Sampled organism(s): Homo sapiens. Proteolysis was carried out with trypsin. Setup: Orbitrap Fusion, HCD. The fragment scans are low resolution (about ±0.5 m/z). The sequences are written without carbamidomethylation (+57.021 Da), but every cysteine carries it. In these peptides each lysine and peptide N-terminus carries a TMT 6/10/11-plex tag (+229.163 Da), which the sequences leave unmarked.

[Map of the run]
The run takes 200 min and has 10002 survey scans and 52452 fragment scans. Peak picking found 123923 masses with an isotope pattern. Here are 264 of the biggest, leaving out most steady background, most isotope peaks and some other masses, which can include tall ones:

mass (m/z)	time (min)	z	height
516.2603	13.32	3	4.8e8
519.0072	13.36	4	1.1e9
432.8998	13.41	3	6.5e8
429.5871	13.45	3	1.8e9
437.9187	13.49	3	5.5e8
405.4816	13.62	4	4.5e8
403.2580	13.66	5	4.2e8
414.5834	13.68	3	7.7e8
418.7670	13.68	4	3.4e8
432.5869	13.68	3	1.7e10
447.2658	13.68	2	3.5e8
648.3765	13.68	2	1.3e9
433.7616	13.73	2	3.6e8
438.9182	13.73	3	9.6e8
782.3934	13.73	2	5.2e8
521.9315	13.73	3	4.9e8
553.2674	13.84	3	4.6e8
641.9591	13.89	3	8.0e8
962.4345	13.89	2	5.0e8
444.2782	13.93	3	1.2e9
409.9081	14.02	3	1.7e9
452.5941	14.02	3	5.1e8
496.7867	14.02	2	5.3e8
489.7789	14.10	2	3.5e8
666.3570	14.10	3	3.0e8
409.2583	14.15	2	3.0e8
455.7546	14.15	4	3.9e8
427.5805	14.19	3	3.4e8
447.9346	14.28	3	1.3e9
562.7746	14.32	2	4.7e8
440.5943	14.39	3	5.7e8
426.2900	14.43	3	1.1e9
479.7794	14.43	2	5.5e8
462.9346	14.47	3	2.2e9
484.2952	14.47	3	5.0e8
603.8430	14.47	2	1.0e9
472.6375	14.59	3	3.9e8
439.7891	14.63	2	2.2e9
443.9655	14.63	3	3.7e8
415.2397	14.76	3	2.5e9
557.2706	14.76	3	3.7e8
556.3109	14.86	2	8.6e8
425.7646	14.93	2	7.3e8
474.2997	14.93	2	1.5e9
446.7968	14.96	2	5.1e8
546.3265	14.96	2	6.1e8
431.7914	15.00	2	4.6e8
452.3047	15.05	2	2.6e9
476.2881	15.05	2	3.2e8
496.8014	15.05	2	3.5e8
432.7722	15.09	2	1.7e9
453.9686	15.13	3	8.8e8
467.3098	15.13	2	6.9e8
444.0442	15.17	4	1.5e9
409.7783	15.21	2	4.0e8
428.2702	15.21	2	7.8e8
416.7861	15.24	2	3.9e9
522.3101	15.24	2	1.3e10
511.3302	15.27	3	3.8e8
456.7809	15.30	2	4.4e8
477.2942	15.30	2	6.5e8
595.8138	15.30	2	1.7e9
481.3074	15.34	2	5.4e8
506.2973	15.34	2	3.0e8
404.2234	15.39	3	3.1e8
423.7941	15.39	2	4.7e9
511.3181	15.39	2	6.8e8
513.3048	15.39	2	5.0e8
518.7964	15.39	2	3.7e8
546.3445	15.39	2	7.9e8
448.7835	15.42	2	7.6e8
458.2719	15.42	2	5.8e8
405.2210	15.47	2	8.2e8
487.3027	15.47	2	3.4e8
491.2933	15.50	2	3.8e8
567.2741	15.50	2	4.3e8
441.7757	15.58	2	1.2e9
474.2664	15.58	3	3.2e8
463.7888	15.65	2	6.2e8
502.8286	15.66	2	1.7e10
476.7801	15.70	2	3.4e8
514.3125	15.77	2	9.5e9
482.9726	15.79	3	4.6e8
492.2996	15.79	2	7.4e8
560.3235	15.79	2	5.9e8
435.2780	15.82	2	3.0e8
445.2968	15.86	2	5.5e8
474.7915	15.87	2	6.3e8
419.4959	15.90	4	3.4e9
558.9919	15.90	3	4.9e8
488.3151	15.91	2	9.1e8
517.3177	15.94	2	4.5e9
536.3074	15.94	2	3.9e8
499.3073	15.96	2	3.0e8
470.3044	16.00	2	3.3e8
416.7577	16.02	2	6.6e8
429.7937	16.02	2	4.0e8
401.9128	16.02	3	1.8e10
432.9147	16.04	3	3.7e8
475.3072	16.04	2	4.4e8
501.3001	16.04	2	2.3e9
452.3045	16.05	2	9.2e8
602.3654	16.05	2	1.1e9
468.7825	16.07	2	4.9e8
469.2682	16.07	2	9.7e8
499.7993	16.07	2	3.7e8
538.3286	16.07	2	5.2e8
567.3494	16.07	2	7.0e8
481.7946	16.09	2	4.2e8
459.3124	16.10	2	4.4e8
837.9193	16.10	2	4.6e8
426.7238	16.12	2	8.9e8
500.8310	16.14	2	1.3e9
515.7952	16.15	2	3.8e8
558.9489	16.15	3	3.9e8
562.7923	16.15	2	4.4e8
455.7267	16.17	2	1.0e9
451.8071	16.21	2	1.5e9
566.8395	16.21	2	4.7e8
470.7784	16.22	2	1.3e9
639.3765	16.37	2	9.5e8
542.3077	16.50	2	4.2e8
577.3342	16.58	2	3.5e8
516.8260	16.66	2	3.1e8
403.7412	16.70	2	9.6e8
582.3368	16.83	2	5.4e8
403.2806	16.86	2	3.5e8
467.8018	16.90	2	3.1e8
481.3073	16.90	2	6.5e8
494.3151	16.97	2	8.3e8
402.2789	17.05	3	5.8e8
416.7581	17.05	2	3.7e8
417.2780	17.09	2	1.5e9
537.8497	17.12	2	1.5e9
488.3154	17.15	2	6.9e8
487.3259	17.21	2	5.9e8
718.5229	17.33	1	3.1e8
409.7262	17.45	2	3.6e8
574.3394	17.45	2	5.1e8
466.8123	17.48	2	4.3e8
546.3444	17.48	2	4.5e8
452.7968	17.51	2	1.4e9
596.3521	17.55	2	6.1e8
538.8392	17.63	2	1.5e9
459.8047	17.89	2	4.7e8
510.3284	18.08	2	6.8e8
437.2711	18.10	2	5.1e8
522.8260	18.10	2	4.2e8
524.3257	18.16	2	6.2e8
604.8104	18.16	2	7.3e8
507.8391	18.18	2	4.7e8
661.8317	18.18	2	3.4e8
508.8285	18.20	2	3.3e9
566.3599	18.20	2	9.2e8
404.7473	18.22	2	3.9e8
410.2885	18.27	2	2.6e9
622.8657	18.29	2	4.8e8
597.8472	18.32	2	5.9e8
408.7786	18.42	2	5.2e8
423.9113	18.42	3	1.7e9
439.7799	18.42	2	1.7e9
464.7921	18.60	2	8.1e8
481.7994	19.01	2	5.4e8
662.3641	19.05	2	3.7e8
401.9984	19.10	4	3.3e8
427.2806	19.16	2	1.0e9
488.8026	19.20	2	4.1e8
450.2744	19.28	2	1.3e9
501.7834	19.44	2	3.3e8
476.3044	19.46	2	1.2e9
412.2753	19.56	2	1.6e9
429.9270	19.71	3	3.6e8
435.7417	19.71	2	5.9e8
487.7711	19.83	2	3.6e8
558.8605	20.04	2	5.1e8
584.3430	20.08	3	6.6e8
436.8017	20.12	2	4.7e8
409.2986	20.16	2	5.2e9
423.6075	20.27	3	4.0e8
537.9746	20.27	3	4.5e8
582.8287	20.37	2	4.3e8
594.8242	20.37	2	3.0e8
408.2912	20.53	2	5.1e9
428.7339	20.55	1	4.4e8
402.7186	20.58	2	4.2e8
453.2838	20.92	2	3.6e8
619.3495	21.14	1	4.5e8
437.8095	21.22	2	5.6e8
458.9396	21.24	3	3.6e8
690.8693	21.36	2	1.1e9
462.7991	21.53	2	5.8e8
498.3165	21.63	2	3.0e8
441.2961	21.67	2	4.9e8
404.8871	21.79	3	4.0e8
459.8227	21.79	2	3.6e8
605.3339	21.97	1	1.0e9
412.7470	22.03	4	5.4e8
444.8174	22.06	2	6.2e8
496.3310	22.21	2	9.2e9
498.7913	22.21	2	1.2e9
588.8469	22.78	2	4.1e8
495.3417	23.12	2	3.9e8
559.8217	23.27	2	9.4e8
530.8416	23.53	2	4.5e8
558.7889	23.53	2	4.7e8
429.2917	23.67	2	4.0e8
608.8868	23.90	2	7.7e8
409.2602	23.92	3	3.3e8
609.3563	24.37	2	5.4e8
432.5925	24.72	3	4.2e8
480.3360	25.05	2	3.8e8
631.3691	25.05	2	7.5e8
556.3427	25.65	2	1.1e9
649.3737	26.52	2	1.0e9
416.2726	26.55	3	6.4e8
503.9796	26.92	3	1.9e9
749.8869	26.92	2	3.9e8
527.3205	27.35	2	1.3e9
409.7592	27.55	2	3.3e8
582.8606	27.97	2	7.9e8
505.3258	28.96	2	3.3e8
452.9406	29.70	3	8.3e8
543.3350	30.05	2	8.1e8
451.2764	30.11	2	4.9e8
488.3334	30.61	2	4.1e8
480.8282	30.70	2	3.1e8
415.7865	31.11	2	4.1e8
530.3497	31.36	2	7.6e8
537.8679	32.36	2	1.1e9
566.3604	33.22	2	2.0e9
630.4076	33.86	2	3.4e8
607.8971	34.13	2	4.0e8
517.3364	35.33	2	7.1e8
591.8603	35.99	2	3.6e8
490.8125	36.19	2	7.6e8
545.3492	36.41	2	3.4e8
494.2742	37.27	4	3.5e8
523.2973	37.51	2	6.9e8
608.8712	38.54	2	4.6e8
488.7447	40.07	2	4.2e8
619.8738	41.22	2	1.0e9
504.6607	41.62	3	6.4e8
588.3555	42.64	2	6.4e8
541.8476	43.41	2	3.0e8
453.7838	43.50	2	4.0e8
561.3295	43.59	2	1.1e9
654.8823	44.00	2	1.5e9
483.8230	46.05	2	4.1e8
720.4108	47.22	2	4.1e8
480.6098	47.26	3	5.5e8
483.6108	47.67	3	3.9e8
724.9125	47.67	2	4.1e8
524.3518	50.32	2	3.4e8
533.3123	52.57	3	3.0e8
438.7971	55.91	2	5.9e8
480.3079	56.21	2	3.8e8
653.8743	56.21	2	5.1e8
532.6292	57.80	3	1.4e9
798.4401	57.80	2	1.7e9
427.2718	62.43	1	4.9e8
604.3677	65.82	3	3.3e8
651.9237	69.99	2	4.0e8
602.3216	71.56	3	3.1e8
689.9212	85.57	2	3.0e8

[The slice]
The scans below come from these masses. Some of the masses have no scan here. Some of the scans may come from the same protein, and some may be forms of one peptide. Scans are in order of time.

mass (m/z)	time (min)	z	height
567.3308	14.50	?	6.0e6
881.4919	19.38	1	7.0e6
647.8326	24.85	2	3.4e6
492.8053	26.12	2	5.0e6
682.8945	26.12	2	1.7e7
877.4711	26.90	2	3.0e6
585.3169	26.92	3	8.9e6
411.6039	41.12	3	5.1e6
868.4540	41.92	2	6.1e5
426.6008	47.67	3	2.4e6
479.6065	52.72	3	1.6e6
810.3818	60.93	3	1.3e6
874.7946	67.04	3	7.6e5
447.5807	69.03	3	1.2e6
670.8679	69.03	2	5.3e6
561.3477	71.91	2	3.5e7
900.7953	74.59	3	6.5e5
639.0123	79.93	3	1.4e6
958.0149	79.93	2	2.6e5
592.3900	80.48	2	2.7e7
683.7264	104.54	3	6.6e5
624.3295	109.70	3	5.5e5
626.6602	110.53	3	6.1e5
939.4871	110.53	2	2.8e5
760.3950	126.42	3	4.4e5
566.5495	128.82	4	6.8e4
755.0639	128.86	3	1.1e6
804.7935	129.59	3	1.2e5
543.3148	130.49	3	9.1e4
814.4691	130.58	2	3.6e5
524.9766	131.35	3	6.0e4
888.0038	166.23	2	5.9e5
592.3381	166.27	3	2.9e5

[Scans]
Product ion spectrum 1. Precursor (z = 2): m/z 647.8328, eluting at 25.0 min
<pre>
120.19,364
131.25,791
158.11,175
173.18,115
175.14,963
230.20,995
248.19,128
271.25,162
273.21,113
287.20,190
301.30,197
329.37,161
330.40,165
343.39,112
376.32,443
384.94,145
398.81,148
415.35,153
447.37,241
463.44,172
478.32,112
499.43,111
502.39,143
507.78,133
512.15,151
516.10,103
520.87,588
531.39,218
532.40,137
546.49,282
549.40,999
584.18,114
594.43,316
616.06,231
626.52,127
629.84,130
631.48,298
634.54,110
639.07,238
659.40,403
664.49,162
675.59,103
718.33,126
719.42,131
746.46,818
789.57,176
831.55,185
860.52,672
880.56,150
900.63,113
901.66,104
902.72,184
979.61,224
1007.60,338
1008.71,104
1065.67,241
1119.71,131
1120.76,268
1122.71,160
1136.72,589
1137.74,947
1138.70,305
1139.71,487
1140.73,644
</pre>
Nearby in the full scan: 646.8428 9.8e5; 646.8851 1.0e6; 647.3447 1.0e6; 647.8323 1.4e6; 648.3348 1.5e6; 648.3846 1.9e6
Best candidate: GQSEDNFLR - 99%
Source protein: Zinc finger protein 652 (ZNF652, Q9Y2D9)
Assignments: 120.19 (imm F) | 175.14 (y1) | 271.25 (y2-NH3) | 287.20 (b1) | 415.35 (b2) | 502.39 (b3) | 549.40 (y4) | 631.48 (b4) | 639.07 (prec-H2O++) | 664.49 (y5) | 746.46 (b5) | 860.52 (b6) | 880.56 (y7) | 979.61 (a7) | 1007.60 (b7) | 1120.76 (b8)

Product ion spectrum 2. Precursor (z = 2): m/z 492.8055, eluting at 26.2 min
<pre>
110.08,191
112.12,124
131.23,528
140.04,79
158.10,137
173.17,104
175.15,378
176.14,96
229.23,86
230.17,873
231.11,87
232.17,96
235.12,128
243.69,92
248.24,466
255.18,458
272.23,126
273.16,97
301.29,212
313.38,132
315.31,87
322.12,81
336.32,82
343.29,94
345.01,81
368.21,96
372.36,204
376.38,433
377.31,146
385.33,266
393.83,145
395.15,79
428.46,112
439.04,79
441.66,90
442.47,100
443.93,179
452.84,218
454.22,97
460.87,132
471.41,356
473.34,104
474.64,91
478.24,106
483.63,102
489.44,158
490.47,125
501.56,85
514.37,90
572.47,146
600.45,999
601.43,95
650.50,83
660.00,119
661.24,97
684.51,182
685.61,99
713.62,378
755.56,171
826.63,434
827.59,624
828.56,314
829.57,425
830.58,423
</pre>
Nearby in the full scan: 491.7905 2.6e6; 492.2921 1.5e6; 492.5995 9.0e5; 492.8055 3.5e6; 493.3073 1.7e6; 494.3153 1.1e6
Best candidate: AAVELPR - 99%
Source protein: TNF receptor-associated factor 4 (TRAF4, Q9BUZ4)
Assignments: 175.15 (y1) | 255.18 (y2-NH3) | 272.23 (y2) | 301.29 (b1) | 372.36 (b2) | 385.33 (y3) | 471.41 (b3) | 514.37 (y4) | 572.47 (a4) | 600.45 (b4) | 601.43 (b4 13C) | 684.51 (y6) | 685.61 (y6 13C) | 713.62 (b5)

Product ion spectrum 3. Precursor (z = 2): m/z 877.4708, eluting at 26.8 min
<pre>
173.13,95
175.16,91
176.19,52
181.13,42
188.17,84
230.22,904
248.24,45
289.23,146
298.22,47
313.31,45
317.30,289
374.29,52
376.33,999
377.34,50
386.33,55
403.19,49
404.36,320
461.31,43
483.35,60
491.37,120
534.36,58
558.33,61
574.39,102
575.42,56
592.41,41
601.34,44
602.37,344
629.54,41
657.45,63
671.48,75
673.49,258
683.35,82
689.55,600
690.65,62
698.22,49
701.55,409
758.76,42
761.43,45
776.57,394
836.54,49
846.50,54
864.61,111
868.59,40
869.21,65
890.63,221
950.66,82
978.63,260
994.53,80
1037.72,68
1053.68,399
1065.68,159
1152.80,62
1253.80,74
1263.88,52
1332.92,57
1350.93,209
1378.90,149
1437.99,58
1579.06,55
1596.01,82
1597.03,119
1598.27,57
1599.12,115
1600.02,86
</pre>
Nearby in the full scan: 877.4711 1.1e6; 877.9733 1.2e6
Best candidate: SSPTVYNSPTDK - 99%
Source protein: Transmembrane protein 209 (TMEM209, Q96SK2)
Assignments: 289.23 (a1) | 317.30 (b1) | 376.33 (a2 or y1) | 386.33 (b2-H2O) | 404.36 (b2) | 483.35 (b3-H2O) | 491.37 (y2) | 574.39 (a4 or y3-H2O) | 592.41 (y3) | 602.37 (b4) | 671.48 (y4-H2O) | 673.49 (a5) | 689.55 (y4) | 690.65 (y4 13C) | 701.55 (b5) | 776.57 (y5) | 836.54 (a6) | 846.50 (b6-H2O) | 864.61 (b6) | 868.59 (prec-H2O++) | 890.63 (y6) | 950.66 (a7) | 978.63 (b7) | 1037.72 (a8) | 1053.68 (y7) | 1065.68 (b8) | 1152.80 (y8) | 1253.80 (y9) | 1263.88 (b10) | 1332.92 (y10-H2O) | 1350.93 (y10) | 1378.90 (b11) | 1437.99 (y11)

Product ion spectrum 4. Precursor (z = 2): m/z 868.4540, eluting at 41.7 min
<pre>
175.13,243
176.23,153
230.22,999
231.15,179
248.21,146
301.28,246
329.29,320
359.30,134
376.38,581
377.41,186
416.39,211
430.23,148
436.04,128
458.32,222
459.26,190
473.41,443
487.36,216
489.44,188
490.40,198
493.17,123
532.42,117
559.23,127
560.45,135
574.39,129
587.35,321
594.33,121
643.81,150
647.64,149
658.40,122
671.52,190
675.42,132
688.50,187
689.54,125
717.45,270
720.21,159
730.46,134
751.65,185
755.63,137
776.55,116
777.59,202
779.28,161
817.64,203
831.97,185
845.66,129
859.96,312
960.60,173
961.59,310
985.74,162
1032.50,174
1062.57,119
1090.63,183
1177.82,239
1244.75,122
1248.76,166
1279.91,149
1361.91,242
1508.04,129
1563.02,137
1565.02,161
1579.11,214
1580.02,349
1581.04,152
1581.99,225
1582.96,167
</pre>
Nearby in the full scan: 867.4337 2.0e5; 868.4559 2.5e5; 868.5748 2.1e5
Best candidate: VEEEEDESALK - 99%
Source protein: DNA replication licensing factor MCM6 (MCM6, Q14566)
Assignments: 301.28 (a1) | 329.29 (b1) | 359.30 (y1-NH3) | 376.38 (y1) | 377.41 (y1 13C) | 458.32 (b2) | 489.44 (y2) | 560.45 (y3) | 587.35 (b3) | 688.50 (a4) | 776.55 (y5) | 960.60 (b6)

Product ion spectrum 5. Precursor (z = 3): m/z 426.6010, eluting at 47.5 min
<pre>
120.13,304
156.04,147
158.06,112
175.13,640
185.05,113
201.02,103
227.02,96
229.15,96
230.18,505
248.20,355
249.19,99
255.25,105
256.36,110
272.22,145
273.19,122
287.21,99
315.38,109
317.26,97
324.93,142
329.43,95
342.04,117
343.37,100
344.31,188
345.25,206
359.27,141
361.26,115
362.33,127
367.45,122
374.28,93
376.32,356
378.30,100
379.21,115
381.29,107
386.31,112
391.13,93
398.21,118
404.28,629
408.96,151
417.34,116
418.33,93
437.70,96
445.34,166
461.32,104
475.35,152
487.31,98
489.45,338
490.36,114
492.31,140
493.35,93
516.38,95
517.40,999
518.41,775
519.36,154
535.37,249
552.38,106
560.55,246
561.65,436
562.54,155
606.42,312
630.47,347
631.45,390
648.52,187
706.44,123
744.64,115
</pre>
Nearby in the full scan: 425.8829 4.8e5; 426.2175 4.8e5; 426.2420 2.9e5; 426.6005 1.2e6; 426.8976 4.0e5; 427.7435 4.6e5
Best candidate: SSLLLGFRR - 98%
Source protein: Leucine-rich PPR motif-containing protein, mitochondrial (LRPPRC, P42704)
Assignments: 120.13 (imm F) | 175.13 (y1) | 317.26 (b1) | 324.93 (y5++) | 376.32 (a2) | 381.29 (y6++) | 386.31 (b2-H2O) | 404.28 (b2) | 461.32 (y3-NH3) | 489.45 (a3) | 517.40 (b3) | 535.37 (y4) | 552.38 (b8++) | 630.47 (b4) | 648.52 (y5)

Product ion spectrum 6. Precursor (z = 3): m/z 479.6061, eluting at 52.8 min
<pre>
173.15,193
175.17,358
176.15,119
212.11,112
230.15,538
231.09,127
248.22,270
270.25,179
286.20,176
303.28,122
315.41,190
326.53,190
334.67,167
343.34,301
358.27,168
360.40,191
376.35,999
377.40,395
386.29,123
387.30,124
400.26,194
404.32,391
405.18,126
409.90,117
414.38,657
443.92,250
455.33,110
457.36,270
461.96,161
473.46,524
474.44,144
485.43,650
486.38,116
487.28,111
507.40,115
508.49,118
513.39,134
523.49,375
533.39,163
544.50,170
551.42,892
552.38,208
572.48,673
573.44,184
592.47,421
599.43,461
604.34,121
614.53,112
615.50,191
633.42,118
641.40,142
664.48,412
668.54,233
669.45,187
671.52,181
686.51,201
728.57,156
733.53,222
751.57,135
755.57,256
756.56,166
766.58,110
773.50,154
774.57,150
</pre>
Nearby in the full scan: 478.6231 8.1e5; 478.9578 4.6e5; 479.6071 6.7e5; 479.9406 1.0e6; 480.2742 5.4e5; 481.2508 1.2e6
Best candidate: LAANSSLFTQR - 99%
Source protein: Citron Rho-interacting kinase (CIT, O14578)
Assignments: 175.17 (y1) | 286.20 (y2-NH3) | 303.28 (y2) | 343.34 (b1) | 376.35 (y6++) | 386.29 (y3-H2O or a2) | 387.30 (b6++ or y3-NH3) | 404.32 (y3) | 405.18 (y3 13C) | 414.38 (b2) | 443.92 (b7++) | 485.43 (b3) | 486.38 (b3 13C) | 533.39 (y4-H2O) | 551.42 (y4) | 552.38 (y4 13C) | 599.43 (b4) | 664.48 (y5) | 686.51 (b5) | 751.57 (y6) | 773.50 (b6)

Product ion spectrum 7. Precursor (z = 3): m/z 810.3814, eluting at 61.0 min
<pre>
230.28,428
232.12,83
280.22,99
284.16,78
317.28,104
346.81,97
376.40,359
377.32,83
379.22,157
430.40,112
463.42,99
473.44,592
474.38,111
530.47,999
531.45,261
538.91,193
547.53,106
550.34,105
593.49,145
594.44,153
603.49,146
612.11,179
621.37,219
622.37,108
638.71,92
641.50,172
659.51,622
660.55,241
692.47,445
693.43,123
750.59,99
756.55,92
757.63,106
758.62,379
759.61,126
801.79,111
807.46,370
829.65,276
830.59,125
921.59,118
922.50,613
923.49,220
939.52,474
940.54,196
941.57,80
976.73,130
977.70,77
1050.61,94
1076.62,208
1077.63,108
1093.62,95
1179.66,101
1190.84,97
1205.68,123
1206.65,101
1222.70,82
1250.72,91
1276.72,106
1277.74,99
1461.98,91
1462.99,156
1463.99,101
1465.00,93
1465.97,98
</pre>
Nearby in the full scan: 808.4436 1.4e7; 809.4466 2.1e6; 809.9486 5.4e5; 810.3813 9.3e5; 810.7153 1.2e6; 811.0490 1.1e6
Best candidate: unidentified

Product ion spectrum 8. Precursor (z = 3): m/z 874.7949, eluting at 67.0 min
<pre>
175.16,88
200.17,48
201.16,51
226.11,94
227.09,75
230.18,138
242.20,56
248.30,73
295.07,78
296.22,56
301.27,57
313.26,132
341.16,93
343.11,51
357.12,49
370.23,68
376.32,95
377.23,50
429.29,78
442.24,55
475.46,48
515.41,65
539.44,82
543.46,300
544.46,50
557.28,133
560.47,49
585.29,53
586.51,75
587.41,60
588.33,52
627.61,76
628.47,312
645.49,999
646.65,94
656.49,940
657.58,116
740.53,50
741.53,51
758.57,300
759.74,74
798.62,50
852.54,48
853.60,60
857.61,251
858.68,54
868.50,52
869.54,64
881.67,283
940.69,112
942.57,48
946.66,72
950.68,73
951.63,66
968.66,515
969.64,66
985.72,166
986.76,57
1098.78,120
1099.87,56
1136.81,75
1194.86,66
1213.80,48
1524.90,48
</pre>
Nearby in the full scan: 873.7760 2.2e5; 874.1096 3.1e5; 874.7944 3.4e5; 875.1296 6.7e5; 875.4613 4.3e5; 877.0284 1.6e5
Best candidate: AQNLPQSPENTDLQVIPGSQTR - 99%
Source protein: Metal transporter CNNM3 (CNNM3, Q8NE01)
Assignments: 175.16 (y1) | 301.27 (b1) | 515.41 (a3) | 543.46 (b3) | 544.46 (b3 13C) | 628.47 (y6-NH3 or a4) | 645.49 (y6) | 646.65 (y6 13C) | 656.49 (b4) | 657.58 (b4 13C) | 740.53 (y7-H2O) | 741.53 (y7-NH3) | 758.57 (y7) | 759.74 (y7 13C) | 853.60 (a6) | 857.61 (y8) | 858.68 (y8 13C) | 881.67 (b6) | 940.69 (a7) | 950.68 (b7-H2O) | 968.66 (b7) | 969.64 (b7 13C) | 985.72 (y9) | 986.76 (y9 13C) | 1098.78 (y10) | 1099.87 (y10 13C) | 1194.86 (b9) | 1213.80 (y11) | 1524.90 (b12)

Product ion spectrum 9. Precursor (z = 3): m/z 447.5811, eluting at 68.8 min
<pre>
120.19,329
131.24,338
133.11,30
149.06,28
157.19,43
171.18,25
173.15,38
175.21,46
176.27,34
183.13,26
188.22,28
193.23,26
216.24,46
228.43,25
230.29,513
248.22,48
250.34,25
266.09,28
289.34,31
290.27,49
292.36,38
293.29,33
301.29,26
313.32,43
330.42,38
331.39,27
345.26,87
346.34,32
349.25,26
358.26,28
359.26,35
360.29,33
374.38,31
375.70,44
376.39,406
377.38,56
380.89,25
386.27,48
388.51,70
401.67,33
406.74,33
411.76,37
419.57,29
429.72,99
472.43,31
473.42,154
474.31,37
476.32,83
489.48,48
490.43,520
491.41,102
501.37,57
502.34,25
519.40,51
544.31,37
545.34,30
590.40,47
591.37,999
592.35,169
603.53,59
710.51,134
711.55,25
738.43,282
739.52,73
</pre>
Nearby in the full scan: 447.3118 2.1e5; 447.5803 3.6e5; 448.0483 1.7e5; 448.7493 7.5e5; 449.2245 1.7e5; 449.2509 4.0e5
Best candidate: DMDFLNK - 99%
Source protein: Phosphatidylinositol 5-phosphate 4-kinase type-2 gamma (PIP4K2C, Q8TBX8)
Assignments: 120.19 (imm F) | 345.26 (b1) | 376.39 (y1) | 377.38 (y1 13C) | 472.43 (y2-H2O) | 473.42 (y2-NH3) | 476.32 (b2) | 490.43 (y2) | 491.41 (y2 13C) | 591.37 (b3) | 592.35 (b3 13C) | 603.53 (y3) | 738.43 (b4) | 739.52 (b4 13C)

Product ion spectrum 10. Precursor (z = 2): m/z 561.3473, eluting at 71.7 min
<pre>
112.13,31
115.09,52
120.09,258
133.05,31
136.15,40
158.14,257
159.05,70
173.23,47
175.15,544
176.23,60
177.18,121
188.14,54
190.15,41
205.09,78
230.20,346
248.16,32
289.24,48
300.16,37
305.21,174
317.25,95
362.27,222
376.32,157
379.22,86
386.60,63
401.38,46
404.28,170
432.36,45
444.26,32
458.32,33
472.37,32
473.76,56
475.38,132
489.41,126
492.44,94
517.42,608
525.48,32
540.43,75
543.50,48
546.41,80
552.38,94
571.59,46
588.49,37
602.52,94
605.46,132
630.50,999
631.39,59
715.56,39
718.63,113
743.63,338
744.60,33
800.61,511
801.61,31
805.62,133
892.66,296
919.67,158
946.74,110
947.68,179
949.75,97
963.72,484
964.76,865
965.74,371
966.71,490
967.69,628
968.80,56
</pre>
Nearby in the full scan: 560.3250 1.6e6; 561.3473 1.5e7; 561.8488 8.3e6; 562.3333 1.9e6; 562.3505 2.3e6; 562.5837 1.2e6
Compared with scan 5, this peptide measures about 156.10 Da lighter. Shared peaks include scan 5's b1, b2, b3, b4 and y1. Shifted by that mass: that scan's y4 to 379.22 (y3 here), y5 to 492.44 (y4 here).
Best candidate: SSLLLGFR - 99%
Source protein: Leucine-rich PPR motif-containing protein, mitochondrial (LRPPRC, P42704)
Assignments: 120.09 (imm F) | 158.14 (y1-NH3) | 175.15 (y1) | 289.24 (a1) | 305.21 (y2-NH3) | 317.25 (b1) | 362.27 (y3-NH3) | 376.32 (a2) | 379.22 (y3) | 404.28 (b2) | 475.38 (y4-NH3) | 489.41 (a3) | 492.44 (y4) | 517.42 (b3) | 552.38 (prec-H2O++) | 588.49 (y5-NH3) | 602.52 (a4) | 605.46 (y5) | 630.50 (b4) | 631.39 (b4 13C) | 715.56 (a5) | 718.63 (y6) | 743.63 (b5) | 744.60 (b5 13C) | 800.61 (b6) | 801.61 (b6 13C) | 805.62 (y7) | 919.67 (a7) | 947.68 (b7)

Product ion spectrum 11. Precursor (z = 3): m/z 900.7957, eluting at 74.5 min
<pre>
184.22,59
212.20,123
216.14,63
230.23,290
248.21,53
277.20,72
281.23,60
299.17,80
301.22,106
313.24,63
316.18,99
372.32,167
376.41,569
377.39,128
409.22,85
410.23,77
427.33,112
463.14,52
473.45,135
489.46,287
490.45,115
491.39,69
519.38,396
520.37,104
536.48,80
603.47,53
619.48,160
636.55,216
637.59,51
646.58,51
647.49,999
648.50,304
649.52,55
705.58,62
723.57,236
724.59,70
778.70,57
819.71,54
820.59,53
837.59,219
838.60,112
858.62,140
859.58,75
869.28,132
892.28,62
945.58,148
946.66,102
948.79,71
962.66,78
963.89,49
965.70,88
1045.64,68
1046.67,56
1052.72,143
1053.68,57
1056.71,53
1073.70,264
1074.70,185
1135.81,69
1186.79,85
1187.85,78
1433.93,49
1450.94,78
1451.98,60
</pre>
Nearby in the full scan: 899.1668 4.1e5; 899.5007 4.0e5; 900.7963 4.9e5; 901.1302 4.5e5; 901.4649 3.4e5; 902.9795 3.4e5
Best candidate: AAFQPNSQIGEEM[Oxidation]SQNSFIK - 99%
Source protein: Apoptotic chromatin condensation inducer in the nucleus (ACIN1, Q9UKV3)
Assignments: 301.22 (b1) | 372.32 (b2) | 376.41 (y1) | 377.39 (y1 13C) | 473.45 (b7++) | 489.46 (y2) | 490.45 (y2 13C) | 519.38 (b3) | 520.37 (b3 13C) | 619.48 (y3-NH3 or a4) | 636.55 (y3) | 637.59 (y3 13C) | 647.49 (b4) | 648.50 (b4 13C) | 705.58 (y4-H2O) | 723.57 (y4) | 724.59 (y4 13C) | 837.59 (y5) | 838.60 (y5 13C) | 858.62 (b6) | 945.58 (b7) | 946.66 (b7 13C) | 965.70 (y6) | 1045.64 (a8) | 1052.72 (y7) | 1053.68 (y7 13C) | 1056.71 (b8-NH3) | 1073.70 (b8) | 1074.70 (b8 13C) | 1186.79 (b9) | 1187.85 (b9 13C)

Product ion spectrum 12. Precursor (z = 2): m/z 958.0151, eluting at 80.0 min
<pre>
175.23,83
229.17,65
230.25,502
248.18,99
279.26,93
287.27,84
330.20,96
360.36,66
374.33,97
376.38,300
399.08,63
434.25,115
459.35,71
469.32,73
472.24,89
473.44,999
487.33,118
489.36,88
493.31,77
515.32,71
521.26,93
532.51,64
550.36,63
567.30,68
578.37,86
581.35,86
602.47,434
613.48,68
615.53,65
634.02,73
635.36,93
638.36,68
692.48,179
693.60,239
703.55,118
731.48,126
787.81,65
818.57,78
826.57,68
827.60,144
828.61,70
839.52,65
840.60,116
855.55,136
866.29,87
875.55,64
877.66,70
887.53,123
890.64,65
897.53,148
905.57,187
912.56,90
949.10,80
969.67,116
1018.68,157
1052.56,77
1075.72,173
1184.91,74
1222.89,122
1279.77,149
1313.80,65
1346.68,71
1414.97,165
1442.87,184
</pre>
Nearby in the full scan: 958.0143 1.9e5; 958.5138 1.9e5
Best candidate: GSLDESSLGFGYPK - 99%
Source protein: TNF receptor-associated factor 4 (TRAF4, Q9BUZ4)
Assignments: 287.27 (b1) | 374.33 (b2) | 376.38 (y1) | 459.35 (a3) | 469.32 (b3-H2O) | 473.44 (y2) | 487.33 (b3) | 602.47 (b4) | 693.60 (y4) | 703.55 (a5) | 731.48 (b5) | 818.57 (b6) | 840.60 (y5) | 877.66 (a7) | 887.53 (b7-H2O) | 897.53 (y6) | 905.57 (b7) | 949.10 (prec-H2O++) | 1018.68 (b8) | 1075.72 (b9) | 1184.91 (y9) | 1279.77 (b11) | 1313.80 (y10) | 1442.87 (b12)

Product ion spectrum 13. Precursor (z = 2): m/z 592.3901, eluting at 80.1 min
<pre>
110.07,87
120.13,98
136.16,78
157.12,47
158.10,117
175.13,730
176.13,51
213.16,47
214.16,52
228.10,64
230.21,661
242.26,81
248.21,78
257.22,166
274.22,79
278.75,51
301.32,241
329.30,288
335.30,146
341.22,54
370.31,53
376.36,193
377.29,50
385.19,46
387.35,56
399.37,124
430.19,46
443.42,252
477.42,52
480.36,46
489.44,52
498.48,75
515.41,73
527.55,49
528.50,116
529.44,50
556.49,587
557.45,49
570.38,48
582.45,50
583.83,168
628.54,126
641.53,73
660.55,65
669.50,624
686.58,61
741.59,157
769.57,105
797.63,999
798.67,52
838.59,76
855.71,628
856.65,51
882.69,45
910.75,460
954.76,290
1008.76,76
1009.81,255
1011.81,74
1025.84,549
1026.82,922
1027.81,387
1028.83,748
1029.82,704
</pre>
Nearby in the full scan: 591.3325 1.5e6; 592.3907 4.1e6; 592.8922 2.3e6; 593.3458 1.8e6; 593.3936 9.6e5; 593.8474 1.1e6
Best candidate: VNLLQIVR - 99%
Source protein: NADH dehydrogenase [ubiquinone] 1 beta subcomplex subunit 1 (NDUFB1, O75438)
Assignments: 175.13 (y1) | 257.22 (y2-NH3) | 274.22 (y2) | 301.32 (a1) | 329.30 (b1) | 370.31 (y3-NH3) | 387.35 (y3) | 443.42 (b2) | 498.48 (y4-NH3) | 515.41 (y4) | 528.50 (a3) | 556.49 (b3) | 557.45 (b3 13C) | 583.83 (prec-H2O++) | 628.54 (y5) | 641.53 (a4) | 669.50 (b4) | 741.59 (y6) | 797.63 (b5) | 798.67 (b5 13C) | 838.59 (y7-NH3) | 855.71 (y7) | 856.65 (y7 13C) | 882.69 (a6) | 910.75 (b6) | 1009.81 (b7)

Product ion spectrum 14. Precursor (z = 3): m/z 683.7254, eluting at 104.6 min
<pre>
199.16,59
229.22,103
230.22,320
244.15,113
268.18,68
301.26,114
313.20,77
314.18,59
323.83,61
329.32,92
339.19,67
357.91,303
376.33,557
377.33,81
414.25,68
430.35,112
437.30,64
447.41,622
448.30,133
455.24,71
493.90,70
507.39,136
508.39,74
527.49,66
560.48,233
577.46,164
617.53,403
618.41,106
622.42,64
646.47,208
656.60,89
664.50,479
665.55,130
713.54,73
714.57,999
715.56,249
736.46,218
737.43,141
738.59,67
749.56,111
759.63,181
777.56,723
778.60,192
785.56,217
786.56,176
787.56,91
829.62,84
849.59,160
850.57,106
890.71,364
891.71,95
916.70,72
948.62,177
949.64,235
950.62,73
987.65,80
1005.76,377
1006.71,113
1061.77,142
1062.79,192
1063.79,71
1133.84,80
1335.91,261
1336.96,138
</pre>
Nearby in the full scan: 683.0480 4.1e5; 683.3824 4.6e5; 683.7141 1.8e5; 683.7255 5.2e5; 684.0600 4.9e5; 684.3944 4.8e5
Best candidate: VTFSLLDQSDPGLAK - 99%
Source protein: TNF receptor-associated factor 4 (TRAF4, Q9BUZ4)
Assignments: 301.26 (a1) | 329.32 (b1) | 357.91 (y5++) | 376.33 (y1) | 377.33 (y1 13C) | 430.35 (b2) | 447.41 (y2) | 448.30 (y2 13C) | 560.48 (y3) | 577.46 (b3) | 617.53 (y4) | 618.41 (y4 13C) | 646.47 (b4-H2O) | 664.50 (b4) | 665.55 (b4 13C) | 714.57 (y5) | 715.56 (y5 13C) | 749.56 (a5) | 759.63 (b5-H2O) | 777.56 (b5) | 778.60 (b5 13C) | 829.62 (y6) | 890.71 (b6) | 891.71 (b6 13C) | 916.70 (y7) | 987.65 (b7-H2O) | 1005.76 (b7) | 1006.71 (b7 13C) | 1133.84 (b8) | 1335.91 (b10) | 1336.96 (b10 13C)

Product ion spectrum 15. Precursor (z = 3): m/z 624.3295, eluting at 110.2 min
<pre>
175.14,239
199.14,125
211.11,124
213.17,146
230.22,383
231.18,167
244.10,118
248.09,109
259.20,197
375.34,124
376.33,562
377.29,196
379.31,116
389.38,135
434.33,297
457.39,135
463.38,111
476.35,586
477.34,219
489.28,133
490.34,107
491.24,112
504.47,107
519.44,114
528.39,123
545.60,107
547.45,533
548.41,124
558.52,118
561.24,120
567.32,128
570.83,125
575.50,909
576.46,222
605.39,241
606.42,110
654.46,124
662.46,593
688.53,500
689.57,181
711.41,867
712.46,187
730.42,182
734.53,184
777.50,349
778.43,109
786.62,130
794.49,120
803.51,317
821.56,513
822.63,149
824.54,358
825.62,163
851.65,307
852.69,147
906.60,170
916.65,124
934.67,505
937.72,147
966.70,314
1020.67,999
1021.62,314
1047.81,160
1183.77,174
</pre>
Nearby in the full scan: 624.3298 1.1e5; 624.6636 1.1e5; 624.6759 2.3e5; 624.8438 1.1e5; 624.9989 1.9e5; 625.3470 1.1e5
Best candidate: FGIDDQDYLVSLTR - 99%
Source protein: Phosphatidylinositol 5-phosphate 4-kinase type-2 gamma (PIP4K2C, Q8TBX8)
Assignments: 175.14 (y1) | 259.20 (y2-NH3) | 389.38 (y3) | 434.33 (b2) | 476.35 (y4) | 477.34 (y4 13C) | 519.44 (a3) | 547.45 (b3) | 548.41 (b3 13C) | 575.50 (y5) | 576.46 (y5 13C) | 605.39 (y10++) | 662.46 (b4) | 688.53 (y6) | 689.57 (y6 13C) | 777.50 (b5) | 778.43 (b5 13C) | 851.65 (y7) | 852.69 (y7 13C) | 966.70 (y8) | 1020.67 (b7) | 1021.62 (b7 13C) | 1183.77 (b8)

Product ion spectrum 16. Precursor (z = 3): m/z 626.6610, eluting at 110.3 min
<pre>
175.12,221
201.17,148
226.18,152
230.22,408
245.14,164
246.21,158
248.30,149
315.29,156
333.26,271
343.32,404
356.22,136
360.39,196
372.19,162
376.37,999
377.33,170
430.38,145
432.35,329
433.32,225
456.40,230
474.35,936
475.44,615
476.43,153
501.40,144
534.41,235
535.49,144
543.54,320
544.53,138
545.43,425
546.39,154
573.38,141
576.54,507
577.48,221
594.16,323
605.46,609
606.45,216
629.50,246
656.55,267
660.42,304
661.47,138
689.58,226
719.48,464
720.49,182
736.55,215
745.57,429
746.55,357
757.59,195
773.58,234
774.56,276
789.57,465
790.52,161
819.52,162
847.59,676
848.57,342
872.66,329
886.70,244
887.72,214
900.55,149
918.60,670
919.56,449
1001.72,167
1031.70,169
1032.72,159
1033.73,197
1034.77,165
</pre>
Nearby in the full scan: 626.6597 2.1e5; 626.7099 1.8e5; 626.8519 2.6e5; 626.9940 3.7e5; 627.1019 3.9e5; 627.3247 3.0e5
Best candidate: LMMNQLEEDLVSAR - 99%
Source protein: Citron Rho-interacting kinase (CIT, O14578)
Assignments: 175.12 (y1) | 246.21 (y2) | 315.29 (y3-H2O or a1) | 333.26 (y3) | 343.32 (b1) | 432.35 (y4) | 456.40 (b2-H2O) | 474.35 (b2) | 545.43 (y5) | 546.39 (y5 13C) | 605.46 (b3) | 606.45 (b3 13C) | 660.42 (y6) | 661.47 (y6 13C) | 719.48 (b4) | 720.49 (b4 13C) | 773.58 (b11++) | 789.57 (y7) | 790.52 (y7 13C) | 819.52 (a5) | 847.59 (b5) | 848.57 (b5 13C) | 900.55 (y8-H2O) | 918.60 (y8) | 919.56 (y8 13C) | 1031.70 (y9)

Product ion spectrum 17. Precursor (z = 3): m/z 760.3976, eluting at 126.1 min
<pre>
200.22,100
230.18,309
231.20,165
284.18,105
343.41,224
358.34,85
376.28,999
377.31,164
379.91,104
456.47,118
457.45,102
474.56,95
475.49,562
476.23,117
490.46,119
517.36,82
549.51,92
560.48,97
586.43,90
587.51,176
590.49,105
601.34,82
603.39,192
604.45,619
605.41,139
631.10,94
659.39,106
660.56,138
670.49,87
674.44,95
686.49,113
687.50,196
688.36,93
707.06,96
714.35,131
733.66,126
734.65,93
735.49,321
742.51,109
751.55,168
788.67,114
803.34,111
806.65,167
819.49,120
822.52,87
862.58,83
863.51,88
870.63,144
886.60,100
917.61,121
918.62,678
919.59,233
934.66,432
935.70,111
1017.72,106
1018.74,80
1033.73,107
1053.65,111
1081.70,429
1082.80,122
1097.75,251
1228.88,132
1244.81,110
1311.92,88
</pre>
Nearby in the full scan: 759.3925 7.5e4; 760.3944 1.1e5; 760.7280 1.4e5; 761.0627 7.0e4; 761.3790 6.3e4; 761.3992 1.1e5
Best candidate: LLMSEDYFTQAM[Oxidation]EVK - 70% or LLM[Oxidation]SEDYFTQAMEVK - 25%
Same sequence; the site is what is uncertain.
Source protein: Leucine-rich PPR motif-containing protein, mitochondrial (LRPPRC, P42704)
Assignments, taking the likeliest candidate: 343.41 (b1) | 376.28 (y1) | 377.31 (y1 13C) | 456.47 (b2) | 475.49 (y2) | 587.51 (b3) | 604.45 (y3) | 605.41 (y3 13C) | 674.44 (b4) | 751.55 (y4) | 822.52 (y5) | 918.62 (b6) | 919.59 (b6 13C) | 1033.73 (y7-H2O) | 1081.70 (b7) | 1082.80 (b7 13C) | 1228.88 (b8)

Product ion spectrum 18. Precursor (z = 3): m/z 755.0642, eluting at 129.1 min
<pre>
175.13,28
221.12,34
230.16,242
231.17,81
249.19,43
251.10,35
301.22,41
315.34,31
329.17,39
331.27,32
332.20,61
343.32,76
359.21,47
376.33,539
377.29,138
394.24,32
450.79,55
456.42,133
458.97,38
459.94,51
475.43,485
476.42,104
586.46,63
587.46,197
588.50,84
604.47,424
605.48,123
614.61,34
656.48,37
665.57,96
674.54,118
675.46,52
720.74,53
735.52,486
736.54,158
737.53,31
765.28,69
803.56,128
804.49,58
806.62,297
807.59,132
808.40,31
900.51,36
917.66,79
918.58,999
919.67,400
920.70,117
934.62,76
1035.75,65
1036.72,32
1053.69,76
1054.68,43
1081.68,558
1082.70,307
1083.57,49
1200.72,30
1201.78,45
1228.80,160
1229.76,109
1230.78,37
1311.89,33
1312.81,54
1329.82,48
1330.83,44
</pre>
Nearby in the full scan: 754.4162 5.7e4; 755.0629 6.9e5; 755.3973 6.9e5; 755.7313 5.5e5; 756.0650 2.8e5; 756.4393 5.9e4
Best candidate: LLMSEDYFTQAMEVK - 99%
Source protein: Leucine-rich PPR motif-containing protein, mitochondrial (LRPPRC, P42704)
Assignments: 315.34 (a1) | 343.32 (b1) | 376.33 (y1) | 377.29 (y1 13C) | 456.42 (b2) | 475.43 (y2) | 476.42 (y2 13C) | 586.46 (y3-H2O) | 587.46 (b3) | 588.50 (b3 13C) | 604.47 (y3) | 605.48 (y3 13C) | 665.57 (b9++) | 674.54 (b4) | 675.46 (b4 13C) | 735.52 (y4) | 736.54 (y4 13C) | 803.56 (b5) | 804.49 (b5 13C) | 806.62 (y5) | 807.59 (y5 13C) | 900.51 (b6-H2O) | 917.66 (y6-NH3) | 918.58 (b6) | 919.67 (b6 13C) | 934.62 (y6) | 1035.75 (y7) | 1036.72 (y7 13C) | 1081.68 (b7) | 1082.70 (b7 13C) | 1228.80 (b8) | 1229.76 (b8 13C) | 1329.82 (b9) | 1330.83 (b9 13C)

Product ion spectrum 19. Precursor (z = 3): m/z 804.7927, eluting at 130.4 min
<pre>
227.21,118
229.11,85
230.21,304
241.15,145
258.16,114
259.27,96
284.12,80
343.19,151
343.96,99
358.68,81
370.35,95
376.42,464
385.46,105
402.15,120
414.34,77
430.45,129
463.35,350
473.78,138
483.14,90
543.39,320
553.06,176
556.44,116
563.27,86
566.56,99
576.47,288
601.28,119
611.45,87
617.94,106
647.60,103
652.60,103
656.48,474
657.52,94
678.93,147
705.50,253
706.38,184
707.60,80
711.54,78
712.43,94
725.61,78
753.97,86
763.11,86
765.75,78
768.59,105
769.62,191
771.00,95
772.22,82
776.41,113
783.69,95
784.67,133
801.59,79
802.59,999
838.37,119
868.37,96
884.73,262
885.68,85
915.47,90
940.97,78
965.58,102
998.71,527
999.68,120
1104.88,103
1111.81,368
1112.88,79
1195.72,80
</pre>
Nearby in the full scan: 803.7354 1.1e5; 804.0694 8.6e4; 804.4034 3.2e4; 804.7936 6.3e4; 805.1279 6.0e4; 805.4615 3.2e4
Best candidate: EAIILDNLQEELPEISK - 99%
Source protein: Nesprin-2 (SYNE2, Q8WXH0)
Assignments: 376.42 (y1) | 430.45 (b2) | 463.35 (y2) | 543.39 (b3) | 556.44 (b8++) | 576.47 (y3) | 611.45 (b9-H2O++) | 656.48 (b4) | 657.52 (b4 13C) | 705.50 (y4) | 769.62 (b5) | 802.59 (y5) | 884.73 (b6) | 885.68 (b6 13C) | 998.71 (b7) | 999.68 (b7 13C) | 1111.81 (b8) | 1112.88 (b8 13C)

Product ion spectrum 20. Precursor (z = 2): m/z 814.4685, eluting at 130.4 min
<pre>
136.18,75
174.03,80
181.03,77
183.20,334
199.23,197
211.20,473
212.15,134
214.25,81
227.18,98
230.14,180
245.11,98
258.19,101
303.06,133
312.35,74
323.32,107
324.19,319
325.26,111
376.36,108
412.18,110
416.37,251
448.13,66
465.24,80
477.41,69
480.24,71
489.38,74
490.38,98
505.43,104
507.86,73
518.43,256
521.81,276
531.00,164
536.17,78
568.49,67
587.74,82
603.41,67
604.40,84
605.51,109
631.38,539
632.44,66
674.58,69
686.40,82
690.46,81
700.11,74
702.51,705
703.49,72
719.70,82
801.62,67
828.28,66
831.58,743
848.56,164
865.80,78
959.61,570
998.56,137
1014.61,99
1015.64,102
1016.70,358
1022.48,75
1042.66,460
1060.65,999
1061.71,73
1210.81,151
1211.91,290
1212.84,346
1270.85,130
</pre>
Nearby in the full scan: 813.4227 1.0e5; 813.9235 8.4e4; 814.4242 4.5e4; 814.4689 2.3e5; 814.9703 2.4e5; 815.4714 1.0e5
Best candidate: CGAIAEQTPILLL - 99%
Source protein: Leucine-rich PPR motif-containing protein, mitochondrial (LRPPRC, P42704)
Assignments: 490.38 (a3) | 518.43 (b3) | 568.49 (y5) | 603.41 (a4) | 631.38 (b4) | 632.44 (b4 13C) | 674.58 (a5) | 702.51 (b5) | 703.49 (b5 13C) | 831.58 (b6) | 959.61 (b7) | 1042.66 (b8-H2O) | 1060.65 (b8) | 1061.71 (b8 13C) | 1270.85 (b10)

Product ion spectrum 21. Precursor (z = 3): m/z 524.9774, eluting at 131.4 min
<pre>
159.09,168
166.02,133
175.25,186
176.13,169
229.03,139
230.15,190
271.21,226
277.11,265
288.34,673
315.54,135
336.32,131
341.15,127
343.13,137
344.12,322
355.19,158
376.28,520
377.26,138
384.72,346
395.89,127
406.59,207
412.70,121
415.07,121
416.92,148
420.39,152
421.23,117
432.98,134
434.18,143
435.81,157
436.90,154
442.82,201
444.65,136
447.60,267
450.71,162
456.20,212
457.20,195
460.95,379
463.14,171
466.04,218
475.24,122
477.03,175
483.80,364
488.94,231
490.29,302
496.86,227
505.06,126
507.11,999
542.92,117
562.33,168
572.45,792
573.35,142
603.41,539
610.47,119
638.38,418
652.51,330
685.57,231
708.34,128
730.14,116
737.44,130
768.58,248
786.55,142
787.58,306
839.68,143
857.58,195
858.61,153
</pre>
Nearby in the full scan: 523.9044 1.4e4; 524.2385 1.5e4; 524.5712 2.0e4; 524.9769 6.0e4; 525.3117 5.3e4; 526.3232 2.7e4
Best candidate: NIDLTAIISDLR - 99%
Source protein: Outer dense fiber protein 2 (ODF2, Q5BJF6)
Assignments: 175.25 (y1) | 271.21 (y2-NH3) | 288.34 (y2) | 477.03 (b7-H2O++) | 490.29 (y4) | 572.45 (b3) | 573.35 (b3 13C) | 603.41 (y5) | 685.57 (b4) | 786.55 (b5) | 787.58 (y7) | 857.58 (b6)

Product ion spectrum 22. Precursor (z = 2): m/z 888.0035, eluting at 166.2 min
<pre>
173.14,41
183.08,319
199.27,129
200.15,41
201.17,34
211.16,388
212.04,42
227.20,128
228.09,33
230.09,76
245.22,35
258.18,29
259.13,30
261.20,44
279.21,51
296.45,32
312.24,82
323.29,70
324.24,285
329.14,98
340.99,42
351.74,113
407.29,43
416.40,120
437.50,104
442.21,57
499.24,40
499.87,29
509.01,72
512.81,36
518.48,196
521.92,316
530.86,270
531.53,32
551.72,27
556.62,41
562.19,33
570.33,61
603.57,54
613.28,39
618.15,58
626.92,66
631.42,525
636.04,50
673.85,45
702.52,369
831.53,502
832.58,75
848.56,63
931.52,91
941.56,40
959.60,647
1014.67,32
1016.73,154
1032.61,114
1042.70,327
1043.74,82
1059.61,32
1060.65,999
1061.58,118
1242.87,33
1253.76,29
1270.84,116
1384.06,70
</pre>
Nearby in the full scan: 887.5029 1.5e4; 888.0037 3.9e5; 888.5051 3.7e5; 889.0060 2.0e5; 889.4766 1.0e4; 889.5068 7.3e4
Compared with scan 20, the neutral mass is about 147.07 Da heavier. Recurring here: that scan's b3, b4, b5, b6, b7, b8 and b10.
Best candidate: CGAIAEQTPILLLF - 99%
Source protein: Leucine-rich PPR motif-containing protein, mitochondrial (LRPPRC, P42704)
Assignments: 261.20 (y2-H2O) | 279.21 (y2) | 518.48 (b3) | 603.57 (a4) | 631.42 (b4) | 702.52 (b5) | 831.53 (b6) | 832.58 (b6 13C) | 931.52 (a7) | 941.56 (b7-H2O) | 959.60 (b7) | 1032.61 (a8) | 1042.70 (b8-H2O) | 1043.74 (b8-H2O 13C) | 1060.65 (b8) | 1061.58 (b8 13C) | 1242.87 (a10) | 1253.76 (b10-NH3) | 1270.84 (b10)

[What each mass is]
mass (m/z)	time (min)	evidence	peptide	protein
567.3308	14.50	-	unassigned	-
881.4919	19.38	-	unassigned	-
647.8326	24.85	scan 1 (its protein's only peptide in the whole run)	GQSEDNFLR	ZNF652 (rests on one peptide)
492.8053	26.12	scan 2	AAVELPR	TRAF4
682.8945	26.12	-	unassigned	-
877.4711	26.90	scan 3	SSPTVYNSPTDK	TMEM209
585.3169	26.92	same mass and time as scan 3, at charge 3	SSPTVYNSPTDK	TMEM209
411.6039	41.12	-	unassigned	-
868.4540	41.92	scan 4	VEEEEDESALK	MCM6
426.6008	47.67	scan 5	SSLLLGFRR	LRPPRC
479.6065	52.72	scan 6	LAANSSLFTQR	CIT
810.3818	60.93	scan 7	unassigned	-
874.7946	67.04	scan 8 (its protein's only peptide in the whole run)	AQNLPQSPENTDLQVIPGSQTR	CNNM3 (rests on one peptide)
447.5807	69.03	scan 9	DMDFLNK	PIP4K2C
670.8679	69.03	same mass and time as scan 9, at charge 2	DMDFLNK	PIP4K2C
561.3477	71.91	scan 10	SSLLLGFR	LRPPRC
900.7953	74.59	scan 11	AAFQPNSQIGEEM[Oxidation]SQNSFIK	ACIN1
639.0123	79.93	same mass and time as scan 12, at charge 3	GSLDESSLGFGYPK	TRAF4
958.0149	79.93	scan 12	GSLDESSLGFGYPK	TRAF4
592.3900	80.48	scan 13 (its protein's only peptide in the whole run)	VNLLQIVR	NDUFB1 (rests on one peptide)
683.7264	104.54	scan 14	VTFSLLDQSDPGLAK	TRAF4
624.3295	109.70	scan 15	FGIDDQDYLVSLTR	PIP4K2C
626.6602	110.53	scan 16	LMMNQLEEDLVSAR	CIT
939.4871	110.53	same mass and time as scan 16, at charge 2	LMMNQLEEDLVSAR	CIT
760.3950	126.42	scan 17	LLMSEDYFTQAM[Oxidation]EVK (site uncertain)	LRPPRC
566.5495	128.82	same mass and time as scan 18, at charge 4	LLMSEDYFTQAMEVK	LRPPRC
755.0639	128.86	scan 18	LLMSEDYFTQAMEVK	LRPPRC
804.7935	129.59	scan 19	EAIILDNLQEELPEISK	SYNE2
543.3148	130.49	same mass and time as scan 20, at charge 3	CGAIAEQTPILLL	LRPPRC
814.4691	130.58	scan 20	CGAIAEQTPILLL	LRPPRC
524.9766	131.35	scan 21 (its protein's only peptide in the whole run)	NIDLTAIISDLR	ODF2 (rests on one peptide)
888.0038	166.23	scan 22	CGAIAEQTPILLLF	LRPPRC
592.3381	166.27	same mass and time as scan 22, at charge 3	CGAIAEQTPILLLF	LRPPRC

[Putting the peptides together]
- Scans 2, 12 and 14: 3 peptides of TNF receptor-associated factor 4 (TRAF4, Q9BUZ4). These scans cover residues 386-400, 425-438 and 460-466 of its 470 residues.
- Scans 5, 10, 17, 18, 20 and 22: 5 peptides of Leucine-rich PPR motif-containing protein, mitochondrial (LRPPRC, P42704). These scans cover residues 542-550, 1076-1090 and 1277-1290 of its 1394 residues.
- Scans 6 and 16: 2 peptides of Citron Rho-interacting kinase (CIT, O14578). These scans cover residues 566-579 and 790-800 of its 2027 residues.
- Scans 9 and 15: 2 peptides of Phosphatidylinositol 5-phosphate 4-kinase type-2 gamma (PIP4K2C, Q8TBX8). These scans cover residues 115-128 and 242-248 of its 421 residues.